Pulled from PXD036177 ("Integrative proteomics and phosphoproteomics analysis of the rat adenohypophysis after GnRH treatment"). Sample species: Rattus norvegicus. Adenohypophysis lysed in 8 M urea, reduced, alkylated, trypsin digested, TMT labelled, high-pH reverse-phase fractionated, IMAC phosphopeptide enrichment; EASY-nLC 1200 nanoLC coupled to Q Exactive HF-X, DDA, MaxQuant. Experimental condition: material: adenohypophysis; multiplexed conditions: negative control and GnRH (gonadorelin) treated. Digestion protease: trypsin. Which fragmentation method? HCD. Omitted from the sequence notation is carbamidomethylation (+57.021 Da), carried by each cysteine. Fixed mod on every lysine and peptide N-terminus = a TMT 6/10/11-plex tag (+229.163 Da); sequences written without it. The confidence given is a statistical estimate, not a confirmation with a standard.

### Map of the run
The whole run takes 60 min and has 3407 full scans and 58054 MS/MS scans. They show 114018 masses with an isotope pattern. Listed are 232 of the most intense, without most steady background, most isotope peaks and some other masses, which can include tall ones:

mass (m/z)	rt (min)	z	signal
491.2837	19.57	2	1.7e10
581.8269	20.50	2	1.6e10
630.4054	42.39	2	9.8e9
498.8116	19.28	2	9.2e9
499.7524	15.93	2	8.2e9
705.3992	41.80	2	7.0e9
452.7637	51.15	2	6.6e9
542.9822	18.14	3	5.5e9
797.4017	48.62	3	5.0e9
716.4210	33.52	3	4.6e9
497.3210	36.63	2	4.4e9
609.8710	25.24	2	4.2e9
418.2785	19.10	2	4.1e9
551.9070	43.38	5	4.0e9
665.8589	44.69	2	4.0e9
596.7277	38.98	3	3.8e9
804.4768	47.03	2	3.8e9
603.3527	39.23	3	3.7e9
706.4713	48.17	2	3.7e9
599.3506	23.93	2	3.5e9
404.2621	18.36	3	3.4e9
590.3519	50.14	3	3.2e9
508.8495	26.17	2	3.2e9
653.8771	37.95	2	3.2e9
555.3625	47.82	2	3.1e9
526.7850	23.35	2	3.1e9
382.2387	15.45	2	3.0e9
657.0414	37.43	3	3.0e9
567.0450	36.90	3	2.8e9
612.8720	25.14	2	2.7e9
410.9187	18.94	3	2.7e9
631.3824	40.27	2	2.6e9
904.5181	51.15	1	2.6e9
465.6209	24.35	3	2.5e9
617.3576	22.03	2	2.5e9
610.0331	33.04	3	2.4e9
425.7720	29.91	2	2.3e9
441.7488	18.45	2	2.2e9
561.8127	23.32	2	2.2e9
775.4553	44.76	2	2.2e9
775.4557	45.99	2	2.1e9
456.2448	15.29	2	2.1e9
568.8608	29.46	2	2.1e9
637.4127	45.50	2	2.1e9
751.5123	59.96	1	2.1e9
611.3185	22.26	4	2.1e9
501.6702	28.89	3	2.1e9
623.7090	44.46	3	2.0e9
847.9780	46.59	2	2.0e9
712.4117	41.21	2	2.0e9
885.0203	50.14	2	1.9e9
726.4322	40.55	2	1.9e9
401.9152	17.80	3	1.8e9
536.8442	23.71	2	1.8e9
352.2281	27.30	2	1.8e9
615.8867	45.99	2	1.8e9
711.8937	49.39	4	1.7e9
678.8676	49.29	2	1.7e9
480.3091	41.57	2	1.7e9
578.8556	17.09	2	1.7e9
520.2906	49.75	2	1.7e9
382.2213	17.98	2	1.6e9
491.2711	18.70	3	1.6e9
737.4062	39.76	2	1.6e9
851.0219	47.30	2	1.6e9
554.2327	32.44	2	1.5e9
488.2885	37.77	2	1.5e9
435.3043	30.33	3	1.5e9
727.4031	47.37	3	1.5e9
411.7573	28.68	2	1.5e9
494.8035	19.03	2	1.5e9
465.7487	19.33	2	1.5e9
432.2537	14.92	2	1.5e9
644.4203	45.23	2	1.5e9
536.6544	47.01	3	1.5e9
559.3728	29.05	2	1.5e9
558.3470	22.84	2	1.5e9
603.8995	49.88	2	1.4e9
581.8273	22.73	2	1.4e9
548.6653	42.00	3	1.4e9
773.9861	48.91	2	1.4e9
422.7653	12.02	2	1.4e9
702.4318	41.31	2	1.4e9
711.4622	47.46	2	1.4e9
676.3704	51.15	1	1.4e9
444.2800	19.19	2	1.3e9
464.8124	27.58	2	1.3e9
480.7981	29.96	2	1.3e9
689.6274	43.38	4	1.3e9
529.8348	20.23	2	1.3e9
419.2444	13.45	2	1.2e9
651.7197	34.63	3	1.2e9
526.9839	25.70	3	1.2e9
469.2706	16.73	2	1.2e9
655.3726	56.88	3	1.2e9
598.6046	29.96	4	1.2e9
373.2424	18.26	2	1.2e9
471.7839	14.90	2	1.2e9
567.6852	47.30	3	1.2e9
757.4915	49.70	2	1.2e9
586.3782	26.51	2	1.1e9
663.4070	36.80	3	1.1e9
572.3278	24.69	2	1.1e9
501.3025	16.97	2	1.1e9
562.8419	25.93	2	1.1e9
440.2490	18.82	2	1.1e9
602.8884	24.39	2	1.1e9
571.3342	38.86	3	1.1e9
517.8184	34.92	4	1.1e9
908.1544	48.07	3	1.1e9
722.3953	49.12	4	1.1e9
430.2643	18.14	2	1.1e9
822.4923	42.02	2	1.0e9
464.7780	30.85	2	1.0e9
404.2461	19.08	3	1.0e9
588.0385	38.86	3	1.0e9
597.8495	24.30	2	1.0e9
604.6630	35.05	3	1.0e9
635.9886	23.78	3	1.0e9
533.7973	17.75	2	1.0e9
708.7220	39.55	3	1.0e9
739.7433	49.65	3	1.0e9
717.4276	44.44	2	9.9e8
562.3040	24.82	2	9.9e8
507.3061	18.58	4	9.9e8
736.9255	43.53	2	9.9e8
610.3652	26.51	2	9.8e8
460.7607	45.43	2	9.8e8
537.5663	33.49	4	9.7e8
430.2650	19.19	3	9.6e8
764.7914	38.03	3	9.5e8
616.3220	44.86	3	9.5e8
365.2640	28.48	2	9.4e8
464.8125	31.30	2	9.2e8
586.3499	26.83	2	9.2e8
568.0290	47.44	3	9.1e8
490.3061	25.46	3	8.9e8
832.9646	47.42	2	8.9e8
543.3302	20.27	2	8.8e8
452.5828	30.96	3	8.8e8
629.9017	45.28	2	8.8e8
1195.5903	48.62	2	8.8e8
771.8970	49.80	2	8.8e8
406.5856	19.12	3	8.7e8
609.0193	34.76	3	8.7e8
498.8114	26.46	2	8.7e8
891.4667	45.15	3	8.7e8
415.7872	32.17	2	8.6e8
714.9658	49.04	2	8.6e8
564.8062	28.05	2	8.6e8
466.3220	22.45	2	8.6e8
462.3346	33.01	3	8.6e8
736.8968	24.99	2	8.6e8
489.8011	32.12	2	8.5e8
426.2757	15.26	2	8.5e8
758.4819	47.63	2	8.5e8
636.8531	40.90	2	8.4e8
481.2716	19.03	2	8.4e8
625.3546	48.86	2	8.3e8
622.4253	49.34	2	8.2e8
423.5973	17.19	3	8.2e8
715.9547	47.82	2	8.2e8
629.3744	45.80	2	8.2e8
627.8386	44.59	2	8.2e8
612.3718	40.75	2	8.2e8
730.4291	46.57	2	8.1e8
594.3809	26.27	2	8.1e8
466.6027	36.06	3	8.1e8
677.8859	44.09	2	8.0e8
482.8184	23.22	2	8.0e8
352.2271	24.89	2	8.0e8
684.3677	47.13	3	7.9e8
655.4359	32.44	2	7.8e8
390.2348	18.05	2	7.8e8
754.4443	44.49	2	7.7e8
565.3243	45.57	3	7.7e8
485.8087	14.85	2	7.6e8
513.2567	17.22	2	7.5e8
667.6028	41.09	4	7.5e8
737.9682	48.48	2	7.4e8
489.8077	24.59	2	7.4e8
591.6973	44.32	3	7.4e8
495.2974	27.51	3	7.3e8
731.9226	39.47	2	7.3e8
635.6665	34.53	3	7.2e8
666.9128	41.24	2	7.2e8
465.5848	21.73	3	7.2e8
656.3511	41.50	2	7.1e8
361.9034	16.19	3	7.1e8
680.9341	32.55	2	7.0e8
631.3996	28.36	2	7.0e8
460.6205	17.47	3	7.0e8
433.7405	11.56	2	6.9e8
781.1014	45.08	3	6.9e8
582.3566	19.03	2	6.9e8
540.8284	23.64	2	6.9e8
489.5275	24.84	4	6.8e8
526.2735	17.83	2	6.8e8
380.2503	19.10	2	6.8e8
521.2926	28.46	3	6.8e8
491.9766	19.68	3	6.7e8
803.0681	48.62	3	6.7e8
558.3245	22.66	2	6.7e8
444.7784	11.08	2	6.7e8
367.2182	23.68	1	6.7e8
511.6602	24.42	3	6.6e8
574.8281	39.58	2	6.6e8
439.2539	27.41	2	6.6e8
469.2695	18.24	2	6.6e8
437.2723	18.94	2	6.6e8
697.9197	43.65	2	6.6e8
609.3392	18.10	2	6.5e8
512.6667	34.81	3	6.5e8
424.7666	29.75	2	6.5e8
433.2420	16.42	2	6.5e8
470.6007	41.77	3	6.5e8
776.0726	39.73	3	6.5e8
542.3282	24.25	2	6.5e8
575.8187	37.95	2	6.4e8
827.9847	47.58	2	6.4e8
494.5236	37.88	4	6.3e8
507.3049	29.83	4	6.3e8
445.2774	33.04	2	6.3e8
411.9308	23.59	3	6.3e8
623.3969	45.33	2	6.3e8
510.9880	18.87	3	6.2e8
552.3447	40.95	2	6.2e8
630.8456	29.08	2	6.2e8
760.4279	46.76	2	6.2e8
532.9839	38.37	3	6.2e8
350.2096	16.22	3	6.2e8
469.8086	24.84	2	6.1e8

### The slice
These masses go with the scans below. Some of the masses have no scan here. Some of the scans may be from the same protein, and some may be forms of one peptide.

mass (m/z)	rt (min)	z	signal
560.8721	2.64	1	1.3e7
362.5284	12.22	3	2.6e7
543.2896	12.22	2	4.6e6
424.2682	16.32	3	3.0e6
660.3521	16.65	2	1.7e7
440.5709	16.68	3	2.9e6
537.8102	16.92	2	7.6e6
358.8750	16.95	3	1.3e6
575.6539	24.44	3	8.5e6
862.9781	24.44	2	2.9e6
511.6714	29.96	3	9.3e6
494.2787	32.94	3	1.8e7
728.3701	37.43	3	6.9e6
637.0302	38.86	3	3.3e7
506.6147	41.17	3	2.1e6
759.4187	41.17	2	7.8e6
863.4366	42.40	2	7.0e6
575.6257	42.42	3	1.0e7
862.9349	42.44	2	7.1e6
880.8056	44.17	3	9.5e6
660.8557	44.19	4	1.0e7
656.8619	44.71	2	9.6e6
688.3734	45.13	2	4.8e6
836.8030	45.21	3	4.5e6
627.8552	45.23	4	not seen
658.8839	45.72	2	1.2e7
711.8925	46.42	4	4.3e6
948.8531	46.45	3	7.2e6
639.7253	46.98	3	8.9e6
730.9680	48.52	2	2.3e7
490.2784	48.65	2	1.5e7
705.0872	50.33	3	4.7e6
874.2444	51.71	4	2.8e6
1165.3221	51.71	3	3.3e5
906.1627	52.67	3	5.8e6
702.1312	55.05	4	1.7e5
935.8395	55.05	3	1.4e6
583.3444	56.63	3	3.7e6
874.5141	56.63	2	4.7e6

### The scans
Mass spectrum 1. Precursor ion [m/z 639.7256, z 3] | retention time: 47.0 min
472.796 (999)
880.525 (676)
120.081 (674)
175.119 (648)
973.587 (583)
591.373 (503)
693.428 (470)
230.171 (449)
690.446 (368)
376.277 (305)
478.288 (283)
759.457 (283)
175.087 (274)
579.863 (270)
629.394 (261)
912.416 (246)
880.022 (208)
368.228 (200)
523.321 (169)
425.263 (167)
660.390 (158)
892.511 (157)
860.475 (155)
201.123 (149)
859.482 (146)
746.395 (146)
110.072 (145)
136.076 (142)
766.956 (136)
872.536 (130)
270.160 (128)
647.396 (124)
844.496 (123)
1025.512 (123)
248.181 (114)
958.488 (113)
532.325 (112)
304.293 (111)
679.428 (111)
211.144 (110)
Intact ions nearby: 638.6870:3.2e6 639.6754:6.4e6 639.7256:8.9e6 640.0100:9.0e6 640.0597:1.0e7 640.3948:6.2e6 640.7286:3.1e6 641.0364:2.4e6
Fragment ions: 175.12 (y1) | 532.33 (y4) | 660.39 (y5) | 759.46 (y6) | 872.54 (y7) | 973.59 (y8) | 472.80 (b4++) | 523.32 (b5++) | 579.86 (b6++) | 629.39 (b7++) | 693.43 (b8++) | 766.96 (b9++) | 368.23 (y3-NH3) | 478.29 (y8-H2O++) | 211.14 (int. PI) | 120.08 (immonium F) | 230.17 (intact tag)
Sequence: EKLDTLVQFPIR [very high]
Protein: ubiquitinyl hydrolase 1 (Usp11, A0A8L2QN44)

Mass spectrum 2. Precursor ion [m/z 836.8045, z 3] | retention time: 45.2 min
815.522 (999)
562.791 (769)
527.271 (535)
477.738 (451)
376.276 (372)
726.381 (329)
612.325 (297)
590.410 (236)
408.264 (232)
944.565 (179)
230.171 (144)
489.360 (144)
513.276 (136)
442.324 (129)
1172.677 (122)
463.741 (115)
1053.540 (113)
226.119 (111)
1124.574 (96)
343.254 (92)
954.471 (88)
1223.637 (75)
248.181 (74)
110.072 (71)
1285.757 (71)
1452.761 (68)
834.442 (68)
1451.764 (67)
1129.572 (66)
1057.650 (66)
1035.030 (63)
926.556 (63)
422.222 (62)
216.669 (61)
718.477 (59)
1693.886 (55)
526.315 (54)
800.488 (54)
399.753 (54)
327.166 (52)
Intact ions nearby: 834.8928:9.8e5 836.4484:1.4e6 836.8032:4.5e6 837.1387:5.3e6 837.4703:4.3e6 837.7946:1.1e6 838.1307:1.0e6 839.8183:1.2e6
Fragment ions: 376.28 (y1) | 489.36 (y2) | 590.41 (y3) | 815.52 (y5) | 408.26 (y5++) | 944.57 (y6) | 1057.65 (y7) | 1172.68 (y8) | 1285.76 (y9) | 343.25 (b1) | 954.47 (b6) | 477.74 (b6++) | 1053.54 (b7) | 527.27 (b7++) | 1124.57 (b8) | 562.79 (b8++) | 1223.64 (b9) | 612.33 (b9++) | 1451.76 (b11) | 726.38 (b11++) | 1693.89 (b13) | 399.75 (y5-NH3++) | 926.56 (y6-H2O) | 226.12 (int. PQ) | 327.17 (int. PQT) | 110.07 (immonium H) | 230.17 (intact tag) | 1452.76 (b11 isotope)
Sequence: IHECGQVAVLDIEPQTLK [very high]
Protein: 55 kDa erythrocyte membrane protein (Mpp1, Q6F6B2)

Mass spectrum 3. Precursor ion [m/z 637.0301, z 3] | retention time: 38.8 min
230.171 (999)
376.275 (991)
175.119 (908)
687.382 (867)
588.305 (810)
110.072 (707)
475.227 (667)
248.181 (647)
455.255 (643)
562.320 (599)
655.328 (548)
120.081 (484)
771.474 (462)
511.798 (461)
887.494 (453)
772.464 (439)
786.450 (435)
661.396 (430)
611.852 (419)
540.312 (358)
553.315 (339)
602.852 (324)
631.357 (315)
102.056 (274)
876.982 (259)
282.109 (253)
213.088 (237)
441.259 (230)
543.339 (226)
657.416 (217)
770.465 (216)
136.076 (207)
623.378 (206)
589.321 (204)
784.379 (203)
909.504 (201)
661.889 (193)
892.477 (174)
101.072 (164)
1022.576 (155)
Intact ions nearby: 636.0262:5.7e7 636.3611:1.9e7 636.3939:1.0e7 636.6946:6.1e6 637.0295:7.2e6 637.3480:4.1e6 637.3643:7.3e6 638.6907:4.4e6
Fragment ions: 175.12 (y1) | 475.23 (y4) | 588.31 (y5) | 687.38 (y6) | 786.45 (y7) | 887.49 (y8) | 909.50 (b6) | 455.26 (b6++) | 1022.58 (b7) | 511.80 (b7++) | 562.32 (b8++) | 611.85 (b9++) | 661.40 (b10++) | 892.48 (b6-NH3) | 553.32 (b8-H2O++) | 602.85 (b9-H2O++) | 631.36 (precursor-NH3+++) | 101.07 (immonium Q) | 102.06 (immonium E) | 230.17 (intact tag)
Sequence: RPAPEELTVVLGQDR [very high]
Protein: Coagulation factor XII (F12, D3ZTE0)

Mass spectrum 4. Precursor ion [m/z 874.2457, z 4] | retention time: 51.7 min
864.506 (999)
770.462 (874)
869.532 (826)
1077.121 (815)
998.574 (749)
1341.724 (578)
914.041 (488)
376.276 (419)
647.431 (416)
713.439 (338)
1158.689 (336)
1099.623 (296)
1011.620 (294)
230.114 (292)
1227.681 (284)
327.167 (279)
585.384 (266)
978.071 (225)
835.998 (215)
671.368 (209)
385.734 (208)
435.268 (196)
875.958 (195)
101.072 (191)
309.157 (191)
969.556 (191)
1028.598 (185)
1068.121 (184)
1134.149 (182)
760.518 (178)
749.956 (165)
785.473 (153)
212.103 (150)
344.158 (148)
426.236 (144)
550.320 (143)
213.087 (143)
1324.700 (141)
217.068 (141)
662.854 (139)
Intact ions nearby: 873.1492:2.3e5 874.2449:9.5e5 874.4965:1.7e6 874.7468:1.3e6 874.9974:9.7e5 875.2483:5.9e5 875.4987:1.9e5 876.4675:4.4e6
Fragment ions: 376.28 (y1) | 647.43 (y4) | 760.52 (y5) | 1011.62 (y7) | 1158.69 (y8) | 749.96 (y11++) | 785.47 (y12++) | 836.00 (y13++) | 864.51 (y14++) | 914.04 (y15++) | 978.07 (y16++) | 1028.60 (y17++) | 1077.12 (y18++) | 1134.15 (y19++) | 585.38 (b3) | 713.44 (b4) | 770.46 (b5) | 869.53 (b6) | 998.57 (b7) | 1099.62 (b8) | 1227.68 (b9) | 1341.72 (b10) | 969.56 (y16-NH3++) | 1068.12 (y18-H2O++) | 1324.70 (b10-NH3) | 212.10 (int. NP) | 230.11 (int. TQ) | 309.16 (int. PTQ-H2O) | 327.17 (int. PTQ) | 344.16 (int. TQN) | 426.24 (int. PTQV) | 101.07 (immonium Q)
Sequence: LLEQGVETQNPTQVGTALQVFHNLGTLK [very high]
Protein: Conserved oligomeric Golgi complex subunit 5 (Cog5, A0A8I6G993)

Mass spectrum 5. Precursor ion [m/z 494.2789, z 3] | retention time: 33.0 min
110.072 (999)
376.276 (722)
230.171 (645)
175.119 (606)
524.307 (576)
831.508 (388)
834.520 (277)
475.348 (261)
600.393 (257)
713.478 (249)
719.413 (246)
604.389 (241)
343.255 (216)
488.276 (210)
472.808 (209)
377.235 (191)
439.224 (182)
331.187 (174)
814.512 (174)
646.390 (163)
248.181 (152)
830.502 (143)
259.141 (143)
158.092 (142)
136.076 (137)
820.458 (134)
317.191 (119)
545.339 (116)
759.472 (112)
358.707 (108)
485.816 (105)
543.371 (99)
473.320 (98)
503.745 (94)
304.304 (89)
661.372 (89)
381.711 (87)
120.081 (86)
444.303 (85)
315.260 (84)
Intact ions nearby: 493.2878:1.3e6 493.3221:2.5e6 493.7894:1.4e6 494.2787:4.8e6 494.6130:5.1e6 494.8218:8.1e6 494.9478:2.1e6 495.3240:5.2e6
Fragment ions: 376.28 (y1) | 475.35 (y2) | 604.39 (y3) | 719.41 (y4) | 820.46 (y5) | 377.24 (b1) | 524.31 (b2) | 661.37 (b3) | 331.19 (b3++) | 381.71 (b4++) | 439.22 (b5++) | 503.75 (b6++) | 488.28 (precursor-H2O+++) | 110.07 (immonium H) | 120.08 (immonium F) | 230.17 (intact tag)
Sequence: FFHTDEVK [very high]
Protein: Protein phosphatase 1L (Ppm1l, A6J5N2)

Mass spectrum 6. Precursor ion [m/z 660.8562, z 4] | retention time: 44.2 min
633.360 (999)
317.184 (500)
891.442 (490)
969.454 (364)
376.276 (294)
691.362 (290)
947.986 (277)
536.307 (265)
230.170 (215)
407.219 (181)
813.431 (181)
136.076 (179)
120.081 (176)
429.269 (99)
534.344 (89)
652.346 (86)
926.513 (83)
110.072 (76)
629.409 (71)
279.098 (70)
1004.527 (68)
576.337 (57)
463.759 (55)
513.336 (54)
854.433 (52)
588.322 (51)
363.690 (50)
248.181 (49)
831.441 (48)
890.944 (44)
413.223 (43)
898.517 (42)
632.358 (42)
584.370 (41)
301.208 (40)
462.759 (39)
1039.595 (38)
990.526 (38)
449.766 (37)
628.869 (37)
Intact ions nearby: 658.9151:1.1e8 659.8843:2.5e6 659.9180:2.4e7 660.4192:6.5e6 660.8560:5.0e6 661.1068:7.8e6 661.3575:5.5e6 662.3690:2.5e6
Fragment ions: 376.28 (y1) | 536.31 (y2) | 633.36 (y3) | 317.18 (y3++) | 301.21 (b1) | 429.27 (b2) | 576.34 (b3) | 691.36 (b4) | 854.43 (b5) | 969.45 (b6) | 891.44 (b11++) | 947.99 (b12++) | 1004.53 (b13++) | 279.10 (int. DY) | 588.32 (int. KDD) | 813.43 (int. PQKDD) | 926.51 (int. PQKDDL) | 120.08 (immonium F) | 136.08 (immonium Y) | 230.17 (intact tag)
Sequence: AQFDYDPQKDDLIPCK [very high]
Protein: 55 kDa erythrocyte membrane protein (Mpp1, Q6F6B2)

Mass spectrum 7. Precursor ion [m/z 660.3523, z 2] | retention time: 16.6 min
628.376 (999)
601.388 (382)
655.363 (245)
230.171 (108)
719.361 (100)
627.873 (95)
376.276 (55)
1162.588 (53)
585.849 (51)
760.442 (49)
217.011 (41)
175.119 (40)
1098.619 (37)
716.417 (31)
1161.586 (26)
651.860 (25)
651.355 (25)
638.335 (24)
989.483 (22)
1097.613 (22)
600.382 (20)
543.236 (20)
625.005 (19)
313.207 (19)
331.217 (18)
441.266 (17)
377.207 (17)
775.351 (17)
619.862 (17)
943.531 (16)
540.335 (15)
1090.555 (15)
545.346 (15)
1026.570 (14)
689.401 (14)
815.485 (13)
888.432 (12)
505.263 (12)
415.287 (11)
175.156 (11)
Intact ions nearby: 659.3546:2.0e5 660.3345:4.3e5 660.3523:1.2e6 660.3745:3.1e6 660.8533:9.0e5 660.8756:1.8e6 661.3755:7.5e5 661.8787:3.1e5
Fragment ions: 175.12 (y1) | 775.35 (y7) | 888.43 (y8) | 989.48 (y9) | 331.22 (b1) | 545.35 (b3) | 689.40 (b5) | 760.44 (b6) | 543.24 (y4-NH3) | 230.17 (intact tag)
Sequence: TTLSGAPCQR [high]
Protein: Coagulation factor XII (F12, D3ZTE0)

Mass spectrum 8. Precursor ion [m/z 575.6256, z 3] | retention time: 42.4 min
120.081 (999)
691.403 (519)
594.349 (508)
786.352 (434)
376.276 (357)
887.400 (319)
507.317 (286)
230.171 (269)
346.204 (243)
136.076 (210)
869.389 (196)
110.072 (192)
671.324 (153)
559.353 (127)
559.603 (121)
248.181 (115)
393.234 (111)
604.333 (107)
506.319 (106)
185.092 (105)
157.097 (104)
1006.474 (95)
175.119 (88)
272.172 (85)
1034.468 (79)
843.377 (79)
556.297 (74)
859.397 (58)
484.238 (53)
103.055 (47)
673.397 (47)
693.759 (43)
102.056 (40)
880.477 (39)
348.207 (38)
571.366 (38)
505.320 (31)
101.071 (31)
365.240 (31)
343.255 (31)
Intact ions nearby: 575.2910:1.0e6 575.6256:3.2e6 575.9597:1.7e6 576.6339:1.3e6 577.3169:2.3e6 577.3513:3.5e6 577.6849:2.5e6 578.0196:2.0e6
Fragment ions: 376.28 (y1) | 507.32 (y2) | 594.35 (y3) | 691.40 (y4) | 346.20 (y4++) | 393.23 (b1) | 556.30 (b2) | 671.32 (b3) | 786.35 (b4) | 887.40 (b5) | 1034.47 (b6) | 673.40 (y4-H2O) | 869.39 (b5-H2O) | 365.24 (a1) | 1006.47 (a6) | 157.10 (int. PS-CO) | 185.09 (int. PS) | 120.08 (immonium F) | 136.08 (immonium Y) | 230.17 (intact tag)
Sequence: YYDDTFPSMK [very high]
Protein: Coatomer subunit zeta (Copz2, A0ABK0LAY8)

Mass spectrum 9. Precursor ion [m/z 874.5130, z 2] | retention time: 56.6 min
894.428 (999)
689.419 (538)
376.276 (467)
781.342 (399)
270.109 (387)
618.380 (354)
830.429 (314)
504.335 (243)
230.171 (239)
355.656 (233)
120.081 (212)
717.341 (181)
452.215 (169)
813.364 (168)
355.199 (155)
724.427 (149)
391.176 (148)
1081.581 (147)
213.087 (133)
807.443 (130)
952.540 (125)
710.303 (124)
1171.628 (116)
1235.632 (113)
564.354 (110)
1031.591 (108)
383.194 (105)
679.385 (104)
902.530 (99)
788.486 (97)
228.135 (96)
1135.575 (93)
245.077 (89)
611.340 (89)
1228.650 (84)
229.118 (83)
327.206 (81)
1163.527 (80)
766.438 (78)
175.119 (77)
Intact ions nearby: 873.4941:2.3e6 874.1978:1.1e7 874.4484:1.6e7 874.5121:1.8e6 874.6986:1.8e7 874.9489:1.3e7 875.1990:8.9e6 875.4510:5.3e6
Fragment ions: 175.12 (y1) | 120.08 (immonium F) | 230.17 (intact tag)
Sequence: TALSDLFLEQLLR [low]; alternatively PRERPGFPPRGPR [very low]
The evidence is split between these peptides.
Protein: 55 kDa erythrocyte membrane protein (Mpp1, Q6F6B2), if the peptide is right
Another precursor seems to contribute: AYFILDEFLM[+15.9949]GGDVQDTSK (3+, m/z 875.12): 376.28 (y1) | 564.35 (y3) | 611.34 (b3) | 679.39 (y4) | 724.43 (b4) | 807.44 (y5) | 952.54 (b6) | 1081.58 (b7) | 1135.58 (y9) | 1228.65 (b8)

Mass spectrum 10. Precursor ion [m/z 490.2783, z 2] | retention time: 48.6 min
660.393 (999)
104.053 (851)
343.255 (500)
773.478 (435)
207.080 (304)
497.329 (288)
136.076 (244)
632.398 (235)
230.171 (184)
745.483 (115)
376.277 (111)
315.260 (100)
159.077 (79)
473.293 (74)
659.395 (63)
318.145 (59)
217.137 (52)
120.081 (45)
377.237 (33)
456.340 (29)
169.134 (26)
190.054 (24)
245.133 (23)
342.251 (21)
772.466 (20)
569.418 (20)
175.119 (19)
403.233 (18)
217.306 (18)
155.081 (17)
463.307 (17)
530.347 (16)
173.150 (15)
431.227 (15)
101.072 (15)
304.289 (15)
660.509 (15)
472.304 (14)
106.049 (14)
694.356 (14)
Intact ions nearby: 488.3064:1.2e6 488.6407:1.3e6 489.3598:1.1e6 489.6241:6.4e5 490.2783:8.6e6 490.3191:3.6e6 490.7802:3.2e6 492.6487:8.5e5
Fragment ions: 207.08 (y2) | 343.26 (b1) | 497.33 (b3) | 660.39 (b4) | 773.48 (b5) | 315.26 (a1) | 632.40 (a4) | 745.48 (a5) | 155.08 (int. PG) | 217.14 (int. LM-CO) | 245.13 (int. LM) | 318.15 (int. PGY) | 431.23 (int. PGYL) | 104.05 (immonium M) | 136.08 (immonium Y) | 230.17 (intact tag)
Sequence: LPGYLMG [moderate]
Protein: Oligosaccharyltransferase complex subunit OSTC (Ostc, B0K025), if the peptide is right

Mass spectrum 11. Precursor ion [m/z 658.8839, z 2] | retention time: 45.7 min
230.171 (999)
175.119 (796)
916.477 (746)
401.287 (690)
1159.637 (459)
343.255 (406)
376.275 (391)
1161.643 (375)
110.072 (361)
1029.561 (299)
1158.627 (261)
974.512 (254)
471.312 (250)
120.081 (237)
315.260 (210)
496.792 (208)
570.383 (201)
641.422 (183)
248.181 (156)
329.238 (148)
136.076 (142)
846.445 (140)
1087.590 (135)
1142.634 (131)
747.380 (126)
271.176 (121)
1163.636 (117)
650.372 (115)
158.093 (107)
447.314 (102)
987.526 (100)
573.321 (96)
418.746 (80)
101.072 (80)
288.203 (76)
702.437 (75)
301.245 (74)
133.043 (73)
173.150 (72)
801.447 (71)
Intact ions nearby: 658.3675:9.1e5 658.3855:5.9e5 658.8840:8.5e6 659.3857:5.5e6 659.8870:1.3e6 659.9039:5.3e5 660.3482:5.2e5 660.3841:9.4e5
Fragment ions: 175.12 (y1) | 288.20 (y2) | 401.29 (y3) | 747.38 (y6) | 846.45 (y7) | 974.51 (y8) | 343.26 (b1) | 471.31 (b2) | 570.38 (b3) | 641.42 (b4) | 801.45 (b5) | 916.48 (b6) | 1029.56 (b7) | 1142.63 (b8) | 158.09 (y1-NH3) | 271.18 (y2-NH3) | 315.26 (a1) | 650.37 (precursor-NH3++) | 101.07 (immonium Q) | 133.04 (immonium C(cam)) | 230.17 (intact tag)
Sequence: LQVACDLLR [very high]
Protein: Conserved oligomeric Golgi complex subunit 5 (Cog5, A0A8I6G993)

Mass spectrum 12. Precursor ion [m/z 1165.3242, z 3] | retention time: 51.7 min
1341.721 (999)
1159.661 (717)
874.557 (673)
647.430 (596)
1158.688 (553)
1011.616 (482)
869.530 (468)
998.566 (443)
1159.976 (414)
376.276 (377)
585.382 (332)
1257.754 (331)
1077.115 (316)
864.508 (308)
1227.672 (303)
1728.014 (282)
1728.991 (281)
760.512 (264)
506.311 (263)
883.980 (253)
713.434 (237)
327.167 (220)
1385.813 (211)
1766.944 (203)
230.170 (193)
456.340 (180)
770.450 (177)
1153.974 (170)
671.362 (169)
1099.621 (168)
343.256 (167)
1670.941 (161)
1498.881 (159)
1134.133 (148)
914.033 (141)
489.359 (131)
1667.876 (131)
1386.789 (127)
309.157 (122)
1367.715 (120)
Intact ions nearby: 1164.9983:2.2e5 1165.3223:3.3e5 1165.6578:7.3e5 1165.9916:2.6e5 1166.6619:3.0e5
Same neutral mass as scan 4, in a different charge state and at about the same time. Recurring here: scan 4's y4, y5, y7, y8, y14++, y15++, y18++ and y19++.
Fragment ions: 376.28 (y1) | 489.36 (y2) | 647.43 (y4) | 760.51 (y5) | 874.56 (y6) | 1011.62 (y7) | 506.31 (y7++) | 1158.69 (y8) | 1257.75 (y9) | 1385.81 (y10) | 1498.88 (y11) | 1728.01 (y14) | 864.51 (y14++) | 914.03 (y15++) | 1077.12 (y18++) | 1134.13 (y19++) | 343.26 (b1) | 456.34 (b2) | 585.38 (b3) | 713.43 (b4) | 770.45 (b5) | 869.53 (b6) | 998.57 (b7) | 1099.62 (b8) | 1227.67 (b9) | 1341.72 (b10) | 1667.88 (b13) | 1766.94 (b14) | 1367.72 (b23++) | 1159.66 (precursor-NH3+++) | 309.16 (int. PTQ-H2O) | 327.17 (int. PTQ) | 230.17 (intact tag)
Sequence: LLEQGVETQNPTQVGTALQVFHNLGTLK [very high]
Protein: Conserved oligomeric Golgi complex subunit 5 (Cog5, A0A8I6G993)

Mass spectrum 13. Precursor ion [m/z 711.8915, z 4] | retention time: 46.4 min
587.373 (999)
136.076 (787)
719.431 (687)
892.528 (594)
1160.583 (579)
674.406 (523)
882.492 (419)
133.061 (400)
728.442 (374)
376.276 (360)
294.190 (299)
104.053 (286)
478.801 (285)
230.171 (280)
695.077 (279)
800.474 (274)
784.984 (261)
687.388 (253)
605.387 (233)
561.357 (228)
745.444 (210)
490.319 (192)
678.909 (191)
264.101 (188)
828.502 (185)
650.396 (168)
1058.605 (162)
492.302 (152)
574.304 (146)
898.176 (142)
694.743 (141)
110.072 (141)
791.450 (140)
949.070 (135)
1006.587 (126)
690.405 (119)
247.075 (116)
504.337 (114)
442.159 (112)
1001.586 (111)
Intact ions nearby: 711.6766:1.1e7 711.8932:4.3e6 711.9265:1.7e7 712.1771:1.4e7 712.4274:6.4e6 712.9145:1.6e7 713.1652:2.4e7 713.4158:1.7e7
Fragment ions: 376.28 (y1) | 504.34 (y2) | 561.36 (y3) | 690.41 (y4) | 791.45 (y5) | 1001.59 (y7) | 1058.61 (y8) | 574.30 (b3) | 687.39 (b4) | 800.47 (b5) | 230.17 (intact tag)
Sequence: SEQLLSTQGDASQVIGPLTEGQK [high]
Protein: Conserved oligomeric Golgi complex subunit 5 (Cog5, A0A8I6G993)

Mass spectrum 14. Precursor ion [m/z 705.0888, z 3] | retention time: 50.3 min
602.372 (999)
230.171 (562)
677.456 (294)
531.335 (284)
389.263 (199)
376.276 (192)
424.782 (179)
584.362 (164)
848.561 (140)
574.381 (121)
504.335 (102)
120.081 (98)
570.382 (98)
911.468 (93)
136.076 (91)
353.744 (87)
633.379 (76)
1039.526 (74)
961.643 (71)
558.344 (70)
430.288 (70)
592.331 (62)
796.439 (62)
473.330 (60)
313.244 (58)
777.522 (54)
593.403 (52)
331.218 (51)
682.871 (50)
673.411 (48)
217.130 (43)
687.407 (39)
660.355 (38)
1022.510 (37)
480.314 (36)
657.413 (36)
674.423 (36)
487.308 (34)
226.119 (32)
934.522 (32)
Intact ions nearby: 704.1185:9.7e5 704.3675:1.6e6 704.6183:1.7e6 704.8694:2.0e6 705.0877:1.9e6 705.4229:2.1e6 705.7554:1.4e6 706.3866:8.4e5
Fragment ions: 376.28 (y1) | 504.34 (y2) | 633.38 (y3) | 796.44 (y4) | 911.47 (y5) | 1039.53 (y6) | 480.31 (b2) | 593.40 (b3) | 353.74 (b4++) | 777.52 (b5) | 389.26 (b5++) | 848.56 (b6) | 424.78 (b6++) | 961.64 (b7) | 487.31 (y2-NH3) | 1022.51 (y6-NH3) | 660.36 (y9-NH3++) | 136.08 (immonium Y) | 230.17 (intact tag)
Sequence: HLLLAALIQDYEQK [very high]
Protein: Calcitonin gene-related peptide 2 (Calcb, P10093)

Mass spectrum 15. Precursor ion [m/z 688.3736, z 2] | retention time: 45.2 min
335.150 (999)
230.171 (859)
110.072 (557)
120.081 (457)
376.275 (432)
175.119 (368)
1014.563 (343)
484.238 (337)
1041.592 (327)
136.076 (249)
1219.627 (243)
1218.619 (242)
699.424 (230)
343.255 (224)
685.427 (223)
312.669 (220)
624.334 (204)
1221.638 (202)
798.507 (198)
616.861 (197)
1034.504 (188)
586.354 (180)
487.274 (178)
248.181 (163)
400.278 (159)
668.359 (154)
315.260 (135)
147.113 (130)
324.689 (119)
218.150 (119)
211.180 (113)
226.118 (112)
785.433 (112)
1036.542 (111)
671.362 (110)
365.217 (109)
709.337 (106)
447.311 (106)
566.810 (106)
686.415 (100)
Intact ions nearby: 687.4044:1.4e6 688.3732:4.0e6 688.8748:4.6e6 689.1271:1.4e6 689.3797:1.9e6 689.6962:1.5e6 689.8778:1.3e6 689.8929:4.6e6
Fragment ions: 175.12 (y1) | 335.15 (y2) | 400.28 (b2) | 586.35 (b3) | 685.43 (b4) | 798.51 (b5) | 1041.59 (b7) | 230.17 (intact tag)
Sequence: GLWVLQDCR [very high]
Protein: WD repeat domain 4 (Wdr4, D4A0Q3)

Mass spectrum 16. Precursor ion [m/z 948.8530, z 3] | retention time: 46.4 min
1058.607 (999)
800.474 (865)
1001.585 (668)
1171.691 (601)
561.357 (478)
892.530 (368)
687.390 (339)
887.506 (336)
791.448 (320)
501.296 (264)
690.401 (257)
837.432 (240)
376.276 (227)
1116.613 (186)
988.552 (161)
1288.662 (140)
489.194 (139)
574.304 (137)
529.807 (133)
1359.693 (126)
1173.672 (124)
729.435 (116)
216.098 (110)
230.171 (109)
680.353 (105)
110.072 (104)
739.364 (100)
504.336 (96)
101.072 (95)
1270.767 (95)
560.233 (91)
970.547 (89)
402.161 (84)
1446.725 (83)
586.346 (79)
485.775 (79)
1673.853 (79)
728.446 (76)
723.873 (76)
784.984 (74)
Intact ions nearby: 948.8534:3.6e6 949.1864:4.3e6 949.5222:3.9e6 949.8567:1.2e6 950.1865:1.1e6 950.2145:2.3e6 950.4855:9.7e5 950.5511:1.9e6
Same neutral mass as scan 13, in a different charge state and at about the same time. Recurring here: scan 13's b5, y1, y2, y3, y4, y5, y7 and y8.
Fragment ions: 376.28 (y1) | 504.34 (y2) | 561.36 (y3) | 690.40 (y4) | 791.45 (y5) | 1001.59 (y7) | 501.30 (y7++) | 1058.61 (y8) | 529.81 (y8++) | 1171.69 (y9) | 586.35 (y9++) | 1270.77 (y10) | 574.30 (b3) | 687.39 (b4) | 800.47 (b5) | 887.51 (b6) | 988.55 (b7) | 1116.61 (b8) | 1288.66 (b10) | 1359.69 (b11) | 1446.73 (b12) | 1673.85 (b14) | 970.55 (b7-H2O) | 216.10 (int. SQ) | 402.16 (int. TQGD) | 101.07 (immonium Q) | 230.17 (intact tag)
Sequence: SEQLLSTQGDASQVIGPLTEGQK [very high]
Protein: Conserved oligomeric Golgi complex subunit 5 (Cog5, A0A8I6G993)

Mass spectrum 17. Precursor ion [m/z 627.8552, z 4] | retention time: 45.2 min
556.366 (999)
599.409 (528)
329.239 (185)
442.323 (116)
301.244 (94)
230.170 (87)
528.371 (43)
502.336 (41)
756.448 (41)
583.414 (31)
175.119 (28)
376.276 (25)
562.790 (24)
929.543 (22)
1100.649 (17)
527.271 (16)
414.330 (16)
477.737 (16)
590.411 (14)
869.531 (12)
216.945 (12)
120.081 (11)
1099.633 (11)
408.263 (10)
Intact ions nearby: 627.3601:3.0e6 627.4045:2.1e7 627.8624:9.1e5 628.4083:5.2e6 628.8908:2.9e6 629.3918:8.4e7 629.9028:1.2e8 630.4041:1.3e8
Same neutral mass as scan 2, in a different charge state and at about the same time. Shared peaks include that scan's b6++, b7++, b8++, y1, y3 and y5++.
Fragment ions: 376.28 (y1) | 590.41 (y3) | 408.26 (y5++) | 477.74 (b6++) | 527.27 (b7++) | 562.79 (b8++) | 230.17 (intact tag)
Sequence: IHECGQVAVLDIEPQTLK [high]
Protein: 55 kDa erythrocyte membrane protein (Mpp1, Q6F6B2)

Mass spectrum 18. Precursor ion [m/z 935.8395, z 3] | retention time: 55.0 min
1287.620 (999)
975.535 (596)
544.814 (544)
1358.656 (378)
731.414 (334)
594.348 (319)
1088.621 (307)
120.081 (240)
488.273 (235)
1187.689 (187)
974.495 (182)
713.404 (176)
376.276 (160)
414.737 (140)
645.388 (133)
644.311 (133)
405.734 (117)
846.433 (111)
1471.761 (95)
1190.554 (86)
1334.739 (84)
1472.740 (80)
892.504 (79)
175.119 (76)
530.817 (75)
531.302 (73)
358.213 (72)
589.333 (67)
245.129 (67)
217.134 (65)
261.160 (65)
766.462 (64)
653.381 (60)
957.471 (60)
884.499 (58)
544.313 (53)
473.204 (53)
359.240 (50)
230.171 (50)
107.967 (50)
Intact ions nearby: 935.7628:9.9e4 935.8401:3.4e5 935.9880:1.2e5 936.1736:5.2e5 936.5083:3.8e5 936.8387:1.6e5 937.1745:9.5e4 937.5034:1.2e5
Fragment ions: 175.12 (y1) | 359.24 (y3) | 589.33 (y5) | 846.43 (y8) | 974.50 (y9) | 1190.55 (y11) | 1287.62 (y12) | 644.31 (y12++) | 1358.66 (y13) | 1471.76 (y14) | 531.30 (b3) | 731.41 (b5) | 975.54 (b7) | 1088.62 (b8) | 1187.69 (b9) | 1334.74 (b10) | 957.47 (y9-NH3) | 713.40 (b5-H2O) | 217.13 (int. PF-CO) | 245.13 (int. PF) | 261.16 (int. FI) | 358.21 (int. PFI) | 120.08 (immonium F) | 230.17 (intact tag)
Sequence: TAELSPFIVFIAPTDQGAETEALR [very high]
Protein: 55 kDa erythrocyte membrane protein (Mpp1, Q6F6B2)

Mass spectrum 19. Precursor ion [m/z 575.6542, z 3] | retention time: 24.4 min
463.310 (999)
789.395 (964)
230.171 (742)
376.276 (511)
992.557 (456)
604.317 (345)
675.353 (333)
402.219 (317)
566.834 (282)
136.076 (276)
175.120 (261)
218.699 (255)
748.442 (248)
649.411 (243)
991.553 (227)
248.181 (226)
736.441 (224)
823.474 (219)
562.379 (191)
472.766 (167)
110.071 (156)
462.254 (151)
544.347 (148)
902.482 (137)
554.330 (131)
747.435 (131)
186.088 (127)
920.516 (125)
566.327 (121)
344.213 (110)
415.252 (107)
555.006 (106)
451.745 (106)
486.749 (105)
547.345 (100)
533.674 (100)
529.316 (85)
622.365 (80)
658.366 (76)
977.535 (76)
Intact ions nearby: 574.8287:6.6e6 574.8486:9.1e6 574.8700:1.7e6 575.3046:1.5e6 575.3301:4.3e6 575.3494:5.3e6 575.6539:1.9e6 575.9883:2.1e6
Fragment ions: 376.28 (y1) | 463.31 (y2) | 562.38 (y3) | 649.41 (y4) | 736.44 (y5) | 823.47 (y6) | 604.32 (b4) | 675.35 (b5) | 789.40 (b6) | 902.48 (b7) | 186.09 (int. AN) | 230.17 (intact tag)
Sequence: ASSEANISSSVSK [very high]
Protein: CDKN2A-interacting protein (Cdkn2aip, Q5U2X0)

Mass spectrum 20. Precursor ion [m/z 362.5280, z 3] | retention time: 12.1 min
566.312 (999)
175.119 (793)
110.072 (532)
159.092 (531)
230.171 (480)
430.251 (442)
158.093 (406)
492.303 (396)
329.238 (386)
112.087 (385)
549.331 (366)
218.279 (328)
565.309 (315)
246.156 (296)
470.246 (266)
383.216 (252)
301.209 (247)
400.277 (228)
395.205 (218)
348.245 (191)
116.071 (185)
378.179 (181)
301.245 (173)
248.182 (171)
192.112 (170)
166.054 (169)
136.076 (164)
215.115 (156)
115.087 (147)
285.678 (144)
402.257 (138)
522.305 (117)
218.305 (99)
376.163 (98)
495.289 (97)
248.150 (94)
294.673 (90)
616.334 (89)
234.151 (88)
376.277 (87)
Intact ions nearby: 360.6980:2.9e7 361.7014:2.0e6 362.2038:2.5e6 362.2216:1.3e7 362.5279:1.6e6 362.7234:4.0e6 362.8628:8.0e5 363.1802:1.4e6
Fragment ions: 175.12 (y1) | 246.16 (y2) | 383.22 (y3) | 192.11 (y3++) | 470.25 (y4) | 301.21 (b1) | 430.25 (b2) | 616.33 (b3) | 158.09 (y1-NH3) | 402.26 (a2) | 110.07 (immonium H) | 112.09 (immonium R-NH3) | 159.09 (immonium W) | 230.17 (intact tag)
Sequence: AEWSHAR [very high]
Protein: Conserved oligomeric Golgi complex subunit 5 (Cog5, A0A8I6G993)

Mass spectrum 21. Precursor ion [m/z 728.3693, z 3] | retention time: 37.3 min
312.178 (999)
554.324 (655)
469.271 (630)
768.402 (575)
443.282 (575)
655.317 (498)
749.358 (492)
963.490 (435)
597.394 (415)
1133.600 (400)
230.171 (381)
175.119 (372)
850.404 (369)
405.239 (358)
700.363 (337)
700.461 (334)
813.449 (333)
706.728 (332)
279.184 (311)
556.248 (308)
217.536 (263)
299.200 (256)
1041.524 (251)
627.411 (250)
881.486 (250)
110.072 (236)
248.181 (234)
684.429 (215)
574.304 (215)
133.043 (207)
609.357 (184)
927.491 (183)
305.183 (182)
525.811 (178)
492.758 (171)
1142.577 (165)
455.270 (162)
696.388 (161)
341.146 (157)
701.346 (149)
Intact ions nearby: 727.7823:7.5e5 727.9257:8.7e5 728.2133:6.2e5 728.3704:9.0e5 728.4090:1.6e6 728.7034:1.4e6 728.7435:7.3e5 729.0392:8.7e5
Fragment ions: 175.12 (y1) | 312.18 (y2) | 556.25 (y4) | 655.32 (y5) | 768.40 (y6) | 881.49 (y7) | 443.28 (b2) | 700.36 (b4) | 813.45 (b5) | 927.49 (b6) | 1142.58 (b9) | 110.07 (immonium H) | 133.04 (immonium C(cam)) | 230.17 (intact tag)
Sequence: VNPCLNGGTCLLVEDHR [very high]
Protein: Coagulation factor XII (F12, D3ZTE0)

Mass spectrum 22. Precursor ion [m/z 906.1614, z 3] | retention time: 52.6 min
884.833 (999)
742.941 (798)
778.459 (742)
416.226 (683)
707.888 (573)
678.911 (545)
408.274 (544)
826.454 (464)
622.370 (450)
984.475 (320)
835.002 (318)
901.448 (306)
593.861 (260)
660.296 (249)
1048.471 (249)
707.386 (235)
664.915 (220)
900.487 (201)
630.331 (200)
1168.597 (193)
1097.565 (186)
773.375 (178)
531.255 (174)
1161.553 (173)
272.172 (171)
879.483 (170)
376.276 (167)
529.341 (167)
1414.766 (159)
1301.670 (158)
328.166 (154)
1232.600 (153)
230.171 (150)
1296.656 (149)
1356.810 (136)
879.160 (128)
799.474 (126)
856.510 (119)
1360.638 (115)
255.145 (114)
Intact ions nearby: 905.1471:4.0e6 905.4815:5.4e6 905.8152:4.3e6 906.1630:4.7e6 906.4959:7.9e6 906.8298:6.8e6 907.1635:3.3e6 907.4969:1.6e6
Fragment ions: -
Sequence: unidentified

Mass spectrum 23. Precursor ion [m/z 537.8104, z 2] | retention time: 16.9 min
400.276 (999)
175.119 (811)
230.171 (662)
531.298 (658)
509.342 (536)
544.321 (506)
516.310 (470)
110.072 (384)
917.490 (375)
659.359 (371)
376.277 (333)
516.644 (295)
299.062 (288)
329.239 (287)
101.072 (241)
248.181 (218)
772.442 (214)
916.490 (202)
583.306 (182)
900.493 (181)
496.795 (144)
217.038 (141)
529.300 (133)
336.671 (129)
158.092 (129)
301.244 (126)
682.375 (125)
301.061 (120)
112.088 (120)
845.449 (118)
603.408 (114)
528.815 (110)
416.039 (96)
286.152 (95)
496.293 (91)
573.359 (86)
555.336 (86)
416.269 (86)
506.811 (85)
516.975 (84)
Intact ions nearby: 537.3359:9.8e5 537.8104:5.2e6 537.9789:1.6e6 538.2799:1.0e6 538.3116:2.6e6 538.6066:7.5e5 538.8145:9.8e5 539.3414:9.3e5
Fragment ions: 175.12 (y1) | 544.32 (y4) | 416.27 (b2) | 531.30 (b3) | 659.36 (b4) | 772.44 (b5) | 900.49 (b6) | 158.09 (y1-NH3) | 286.15 (y2-NH3) | 529.30 (precursor-NH3++) | 101.07 (immonium Q) | 112.09 (immonium R-NH3) | 230.17 (intact tag)
Sequence: SVDQLQR [very high]
Protein: 55 kDa erythrocyte membrane protein (Mpp1, Q6F6B2)

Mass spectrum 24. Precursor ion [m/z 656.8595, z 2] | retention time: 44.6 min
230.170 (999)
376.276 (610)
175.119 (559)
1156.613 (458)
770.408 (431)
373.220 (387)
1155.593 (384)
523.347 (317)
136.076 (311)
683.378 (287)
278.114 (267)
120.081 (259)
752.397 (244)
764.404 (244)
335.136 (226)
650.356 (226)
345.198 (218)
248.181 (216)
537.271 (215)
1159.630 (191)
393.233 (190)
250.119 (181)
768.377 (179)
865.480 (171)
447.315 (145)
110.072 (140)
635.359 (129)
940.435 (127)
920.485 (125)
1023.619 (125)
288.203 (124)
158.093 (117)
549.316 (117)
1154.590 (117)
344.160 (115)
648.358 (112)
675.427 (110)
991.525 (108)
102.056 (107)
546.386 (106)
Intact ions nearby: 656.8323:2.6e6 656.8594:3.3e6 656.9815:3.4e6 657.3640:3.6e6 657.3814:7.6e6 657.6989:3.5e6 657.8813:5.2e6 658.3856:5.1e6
Fragment ions: 175.12 (y1) | 549.32 (y4) | 920.49 (y7) | 393.23 (b1) | 635.36 (b3) | 764.40 (b4) | 991.53 (b6) | 158.09 (y1-NH3) | 102.06 (immonium E) | 120.08 (immonium F) | 136.08 (immonium Y) | 230.17 (intact tag)
Sequence: YLEELNFR [very high]
Protein: ubiquitinyl hydrolase 1 (Usp11, A0A8L2QN44)

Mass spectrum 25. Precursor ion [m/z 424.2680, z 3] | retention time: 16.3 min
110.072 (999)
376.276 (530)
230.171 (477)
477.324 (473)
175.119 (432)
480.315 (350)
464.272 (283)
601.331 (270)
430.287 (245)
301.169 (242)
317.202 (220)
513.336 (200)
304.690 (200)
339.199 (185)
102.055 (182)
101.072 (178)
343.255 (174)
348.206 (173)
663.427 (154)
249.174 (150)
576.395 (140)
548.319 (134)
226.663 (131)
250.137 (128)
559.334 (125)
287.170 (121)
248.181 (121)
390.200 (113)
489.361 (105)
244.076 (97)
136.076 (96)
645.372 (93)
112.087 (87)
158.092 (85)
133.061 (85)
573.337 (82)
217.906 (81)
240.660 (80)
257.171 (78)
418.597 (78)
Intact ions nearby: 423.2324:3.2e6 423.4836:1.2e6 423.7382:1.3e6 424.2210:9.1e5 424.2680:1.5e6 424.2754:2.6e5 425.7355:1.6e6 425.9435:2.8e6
Fragment ions: 376.28 (y1) | 477.32 (y2) | 576.40 (y3) | 663.43 (y4) | 343.26 (b1) | 480.32 (b2) | 240.66 (b2++) | 304.69 (b3++) | 348.21 (b4++) | 339.20 (b4-H2O++) | 418.60 (precursor-NH3+++) | 101.07 (immonium Q) | 110.07 (immonium H) | 230.17 (intact tag)
Sequence: LHQSVTK [very high]
Protein: Conserved oligomeric Golgi complex subunit 5 (Cog5, A0A8I6G993)

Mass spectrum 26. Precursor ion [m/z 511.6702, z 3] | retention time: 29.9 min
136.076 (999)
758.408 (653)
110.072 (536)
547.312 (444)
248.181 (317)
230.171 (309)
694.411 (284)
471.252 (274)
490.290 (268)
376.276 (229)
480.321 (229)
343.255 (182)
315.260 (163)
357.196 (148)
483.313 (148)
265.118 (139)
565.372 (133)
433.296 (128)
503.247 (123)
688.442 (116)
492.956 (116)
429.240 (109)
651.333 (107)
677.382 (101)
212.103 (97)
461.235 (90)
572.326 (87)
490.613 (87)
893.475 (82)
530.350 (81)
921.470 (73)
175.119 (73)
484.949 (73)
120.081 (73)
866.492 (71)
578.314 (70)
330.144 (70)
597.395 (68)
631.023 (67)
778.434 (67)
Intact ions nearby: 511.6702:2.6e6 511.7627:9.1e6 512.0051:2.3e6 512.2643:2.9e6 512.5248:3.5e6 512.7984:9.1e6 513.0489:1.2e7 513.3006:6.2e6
Fragment ions: 376.28 (y1) | 343.26 (b1) | 490.29 (b2) | 547.31 (b3) | 483.31 (b3-CH4SO) | 315.26 (a1) | 230.17 (intact tag)
Sequence: IM[+15.9949]GPRKK [low]
Protein: Ubinuclein 1 (Ubn1, D4A8C6), if the peptide is right

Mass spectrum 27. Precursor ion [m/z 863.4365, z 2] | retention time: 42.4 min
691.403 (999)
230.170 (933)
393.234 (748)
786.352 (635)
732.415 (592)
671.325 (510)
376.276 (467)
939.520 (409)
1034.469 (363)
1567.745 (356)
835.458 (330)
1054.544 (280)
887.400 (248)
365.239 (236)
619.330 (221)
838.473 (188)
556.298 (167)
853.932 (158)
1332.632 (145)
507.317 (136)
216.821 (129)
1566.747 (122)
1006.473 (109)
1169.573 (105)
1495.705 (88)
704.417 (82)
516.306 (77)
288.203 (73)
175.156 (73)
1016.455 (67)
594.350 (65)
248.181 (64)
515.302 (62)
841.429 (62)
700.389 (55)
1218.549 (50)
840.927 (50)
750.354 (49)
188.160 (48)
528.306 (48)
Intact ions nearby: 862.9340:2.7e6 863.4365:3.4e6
Fragment ions: 376.28 (y1) | 507.32 (y2) | 594.35 (y3) | 691.40 (y4) | 838.47 (y5) | 939.52 (y6) | 1054.54 (y7) | 1169.57 (y8) | 1332.63 (y9) | 393.23 (b1) | 556.30 (b2) | 671.33 (b3) | 786.35 (b4) | 887.40 (b5) | 1034.47 (b6) | 1218.55 (b8) | 1016.46 (b6-H2O) | 365.24 (a1) | 528.31 (a2) | 1006.47 (a6) | 853.93 (precursor-H2O++) | 230.17 (intact tag)
Sequence: YYDDTFPSMK at M+1 [very high]
Protein: Coatomer subunit zeta (Copz2, A0ABK0LAY8)

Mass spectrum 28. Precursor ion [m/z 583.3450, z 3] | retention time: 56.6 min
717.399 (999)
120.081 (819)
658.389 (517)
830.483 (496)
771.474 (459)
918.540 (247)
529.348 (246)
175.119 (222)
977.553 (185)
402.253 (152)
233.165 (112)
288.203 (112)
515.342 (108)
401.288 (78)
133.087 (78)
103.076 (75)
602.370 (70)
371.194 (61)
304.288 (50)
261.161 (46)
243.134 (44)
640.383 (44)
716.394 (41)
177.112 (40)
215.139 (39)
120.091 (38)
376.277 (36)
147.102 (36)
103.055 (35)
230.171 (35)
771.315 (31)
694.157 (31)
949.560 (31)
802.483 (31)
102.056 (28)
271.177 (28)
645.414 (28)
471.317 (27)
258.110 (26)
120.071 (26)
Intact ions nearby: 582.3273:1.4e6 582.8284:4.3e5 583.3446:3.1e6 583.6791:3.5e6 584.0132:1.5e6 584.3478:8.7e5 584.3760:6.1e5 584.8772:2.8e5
Fragment ions: 175.12 (y1) | 288.20 (y2) | 401.29 (y3) | 529.35 (y4) | 658.39 (y5) | 771.47 (y6) | 918.54 (y7) | 402.25 (b2) | 515.34 (b3) | 602.37 (b4) | 717.40 (b5) | 830.48 (b6) | 977.55 (b7) | 271.18 (y2-NH3) | 640.38 (y5-H2O) | 802.48 (a6) | 949.56 (a7) | 215.14 (int. LE-CO) | 233.17 (int. LF-CO) | 243.13 (int. LE) | 258.11 (int. EQ) | 261.16 (int. LF) | 371.19 (int. LEQ) | 102.06 (immonium E) | 120.08 (immonium F) | 230.17 (intact tag)
Sequence: TALSDLFLEQLLR [very high]
Protein: 55 kDa erythrocyte membrane protein (Mpp1, Q6F6B2)

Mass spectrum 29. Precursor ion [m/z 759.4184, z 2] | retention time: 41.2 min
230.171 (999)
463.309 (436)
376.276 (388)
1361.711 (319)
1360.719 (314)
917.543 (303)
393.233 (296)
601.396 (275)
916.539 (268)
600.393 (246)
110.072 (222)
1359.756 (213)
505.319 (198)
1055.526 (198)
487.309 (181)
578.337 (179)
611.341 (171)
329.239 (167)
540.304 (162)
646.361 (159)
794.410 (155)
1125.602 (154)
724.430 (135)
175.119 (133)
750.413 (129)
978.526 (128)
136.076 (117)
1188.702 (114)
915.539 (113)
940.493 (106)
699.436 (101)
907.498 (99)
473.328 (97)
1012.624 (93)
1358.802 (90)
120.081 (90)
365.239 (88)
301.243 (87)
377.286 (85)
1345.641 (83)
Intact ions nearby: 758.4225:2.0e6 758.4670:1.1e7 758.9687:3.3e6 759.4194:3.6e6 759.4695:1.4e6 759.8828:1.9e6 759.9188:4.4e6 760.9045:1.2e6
Fragment ions: 376.28 (y1) | 463.31 (y2) | 578.34 (y3) | 794.41 (y5) | 907.50 (y6) | 978.53 (y7) | 1125.60 (y8) | 393.23 (b1) | 540.30 (b2) | 611.34 (b3) | 724.43 (b4) | 940.49 (b6) | 1055.53 (b7) | 365.24 (a1) | 750.41 (precursor-H2O++) | 120.08 (immonium F) | 136.08 (immonium Y) | 230.17 (intact tag)
Sequence: YFALTDDSK [very high]
Protein: WD repeat domain 4 (Wdr4, D4A0Q3)

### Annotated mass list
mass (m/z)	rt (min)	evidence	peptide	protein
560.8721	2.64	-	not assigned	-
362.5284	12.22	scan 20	AEWSHAR	Cog5
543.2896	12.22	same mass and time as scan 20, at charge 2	AEWSHAR	Cog5
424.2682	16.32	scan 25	LHQSVTK	Cog5
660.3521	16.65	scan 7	TTLSGAPCQR	F12
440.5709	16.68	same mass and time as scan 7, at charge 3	TTLSGAPCQR	F12
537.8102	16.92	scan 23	SVDQLQR	Mpp1
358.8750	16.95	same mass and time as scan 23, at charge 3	SVDQLQR	Mpp1
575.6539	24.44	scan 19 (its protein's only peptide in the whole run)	ASSEANISSSVSK	Cdkn2aip (rests on one peptide)
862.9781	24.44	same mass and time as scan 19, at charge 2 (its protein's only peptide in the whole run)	ASSEANISSSVSK	Cdkn2aip (rests on one peptide)
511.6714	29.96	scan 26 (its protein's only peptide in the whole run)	IM[+15.9949]GPRKK (only a guess)	Ubn1, if the peptide is right (rests on one peptide)
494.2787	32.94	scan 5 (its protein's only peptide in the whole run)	FFHTDEVK	Ppm1l (rests on one peptide)
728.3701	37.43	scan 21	VNPCLNGGTCLLVEDHR	F12
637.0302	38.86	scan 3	RPAPEELTVVLGQDR	F12
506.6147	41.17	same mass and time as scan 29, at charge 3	YFALTDDSK	Wdr4
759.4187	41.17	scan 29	YFALTDDSK	Wdr4
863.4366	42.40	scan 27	YYDDTFPSMK at M+1	Copz2
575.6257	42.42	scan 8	YYDDTFPSMK	Copz2
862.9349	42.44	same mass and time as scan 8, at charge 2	YYDDTFPSMK	Copz2
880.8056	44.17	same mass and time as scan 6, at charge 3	AQFDYDPQKDDLIPCK	Mpp1
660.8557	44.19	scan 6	AQFDYDPQKDDLIPCK	Mpp1
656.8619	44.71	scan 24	YLEELNFR	Usp11
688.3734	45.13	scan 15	GLWVLQDCR	Wdr4
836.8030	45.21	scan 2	IHECGQVAVLDIEPQTLK	Mpp1
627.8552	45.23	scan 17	IHECGQVAVLDIEPQTLK	Mpp1
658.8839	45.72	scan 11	LQVACDLLR	Cog5
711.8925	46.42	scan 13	SEQLLSTQGDASQVIGPLTEGQK	Cog5
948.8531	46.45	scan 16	SEQLLSTQGDASQVIGPLTEGQK	Cog5
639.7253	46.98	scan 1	EKLDTLVQFPIR	Usp11
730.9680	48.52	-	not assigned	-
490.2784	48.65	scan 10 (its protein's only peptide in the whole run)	LPGYLMG (uncertain)	Ostc, if the peptide is right (rests on one peptide)
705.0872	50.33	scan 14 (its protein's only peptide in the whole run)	HLLLAALIQDYEQK	Calcb (rests on one peptide)
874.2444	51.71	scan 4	LLEQGVETQNPTQVGTALQVFHNLGTLK	Cog5
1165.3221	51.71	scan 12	LLEQGVETQNPTQVGTALQVFHNLGTLK	Cog5
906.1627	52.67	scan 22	not assigned	-
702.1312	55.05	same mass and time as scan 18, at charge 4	TAELSPFIVFIAPTDQGAETEALR	Mpp1
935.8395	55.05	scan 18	TAELSPFIVFIAPTDQGAETEALR	Mpp1
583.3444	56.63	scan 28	TALSDLFLEQLLR	Mpp1
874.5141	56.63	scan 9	TALSDLFLEQLLR (uncertain)	Mpp1, if the peptide is right

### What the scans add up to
- Scans 1 and 24: 2 peptides of ubiquitinyl hydrolase 1 (Usp11, A0A8L2QN44). These scans cover residues 785-792 and 1293-1304 of its 1416 residues.
- Scans 2, 6, 17, 18, 23 and 28: 5 peptides of 55 kDa erythrocyte membrane protein (Mpp1, Q6F6B2). These scans cover residues 21-33, 130-136, 166-181, 370-387 and 391-414 of its 467 residues. Scan 9 may belong here too.
- Scans 3, 7 and 21: 3 peptides of Coagulation factor XII (F12, D3ZTE0). These scans cover residues 179-195, 230-239 and 398-412 of its 595 residues.
- Scans 4, 11, 12, 13, 16, 20 and 25: 5 peptides of Conserved oligomeric Golgi complex subunit 5 (Cog5, A0A8I6G993). These scans cover residues 138-146, 215-242, 522-544, 556-562 and 767-773 of its 856 residues.
- Scans 15 and 29: 2 peptides of WD repeat domain 4 (Wdr4, D4A0Q3). These scans cover residues 120-128 and 347-355 of its 455 residues.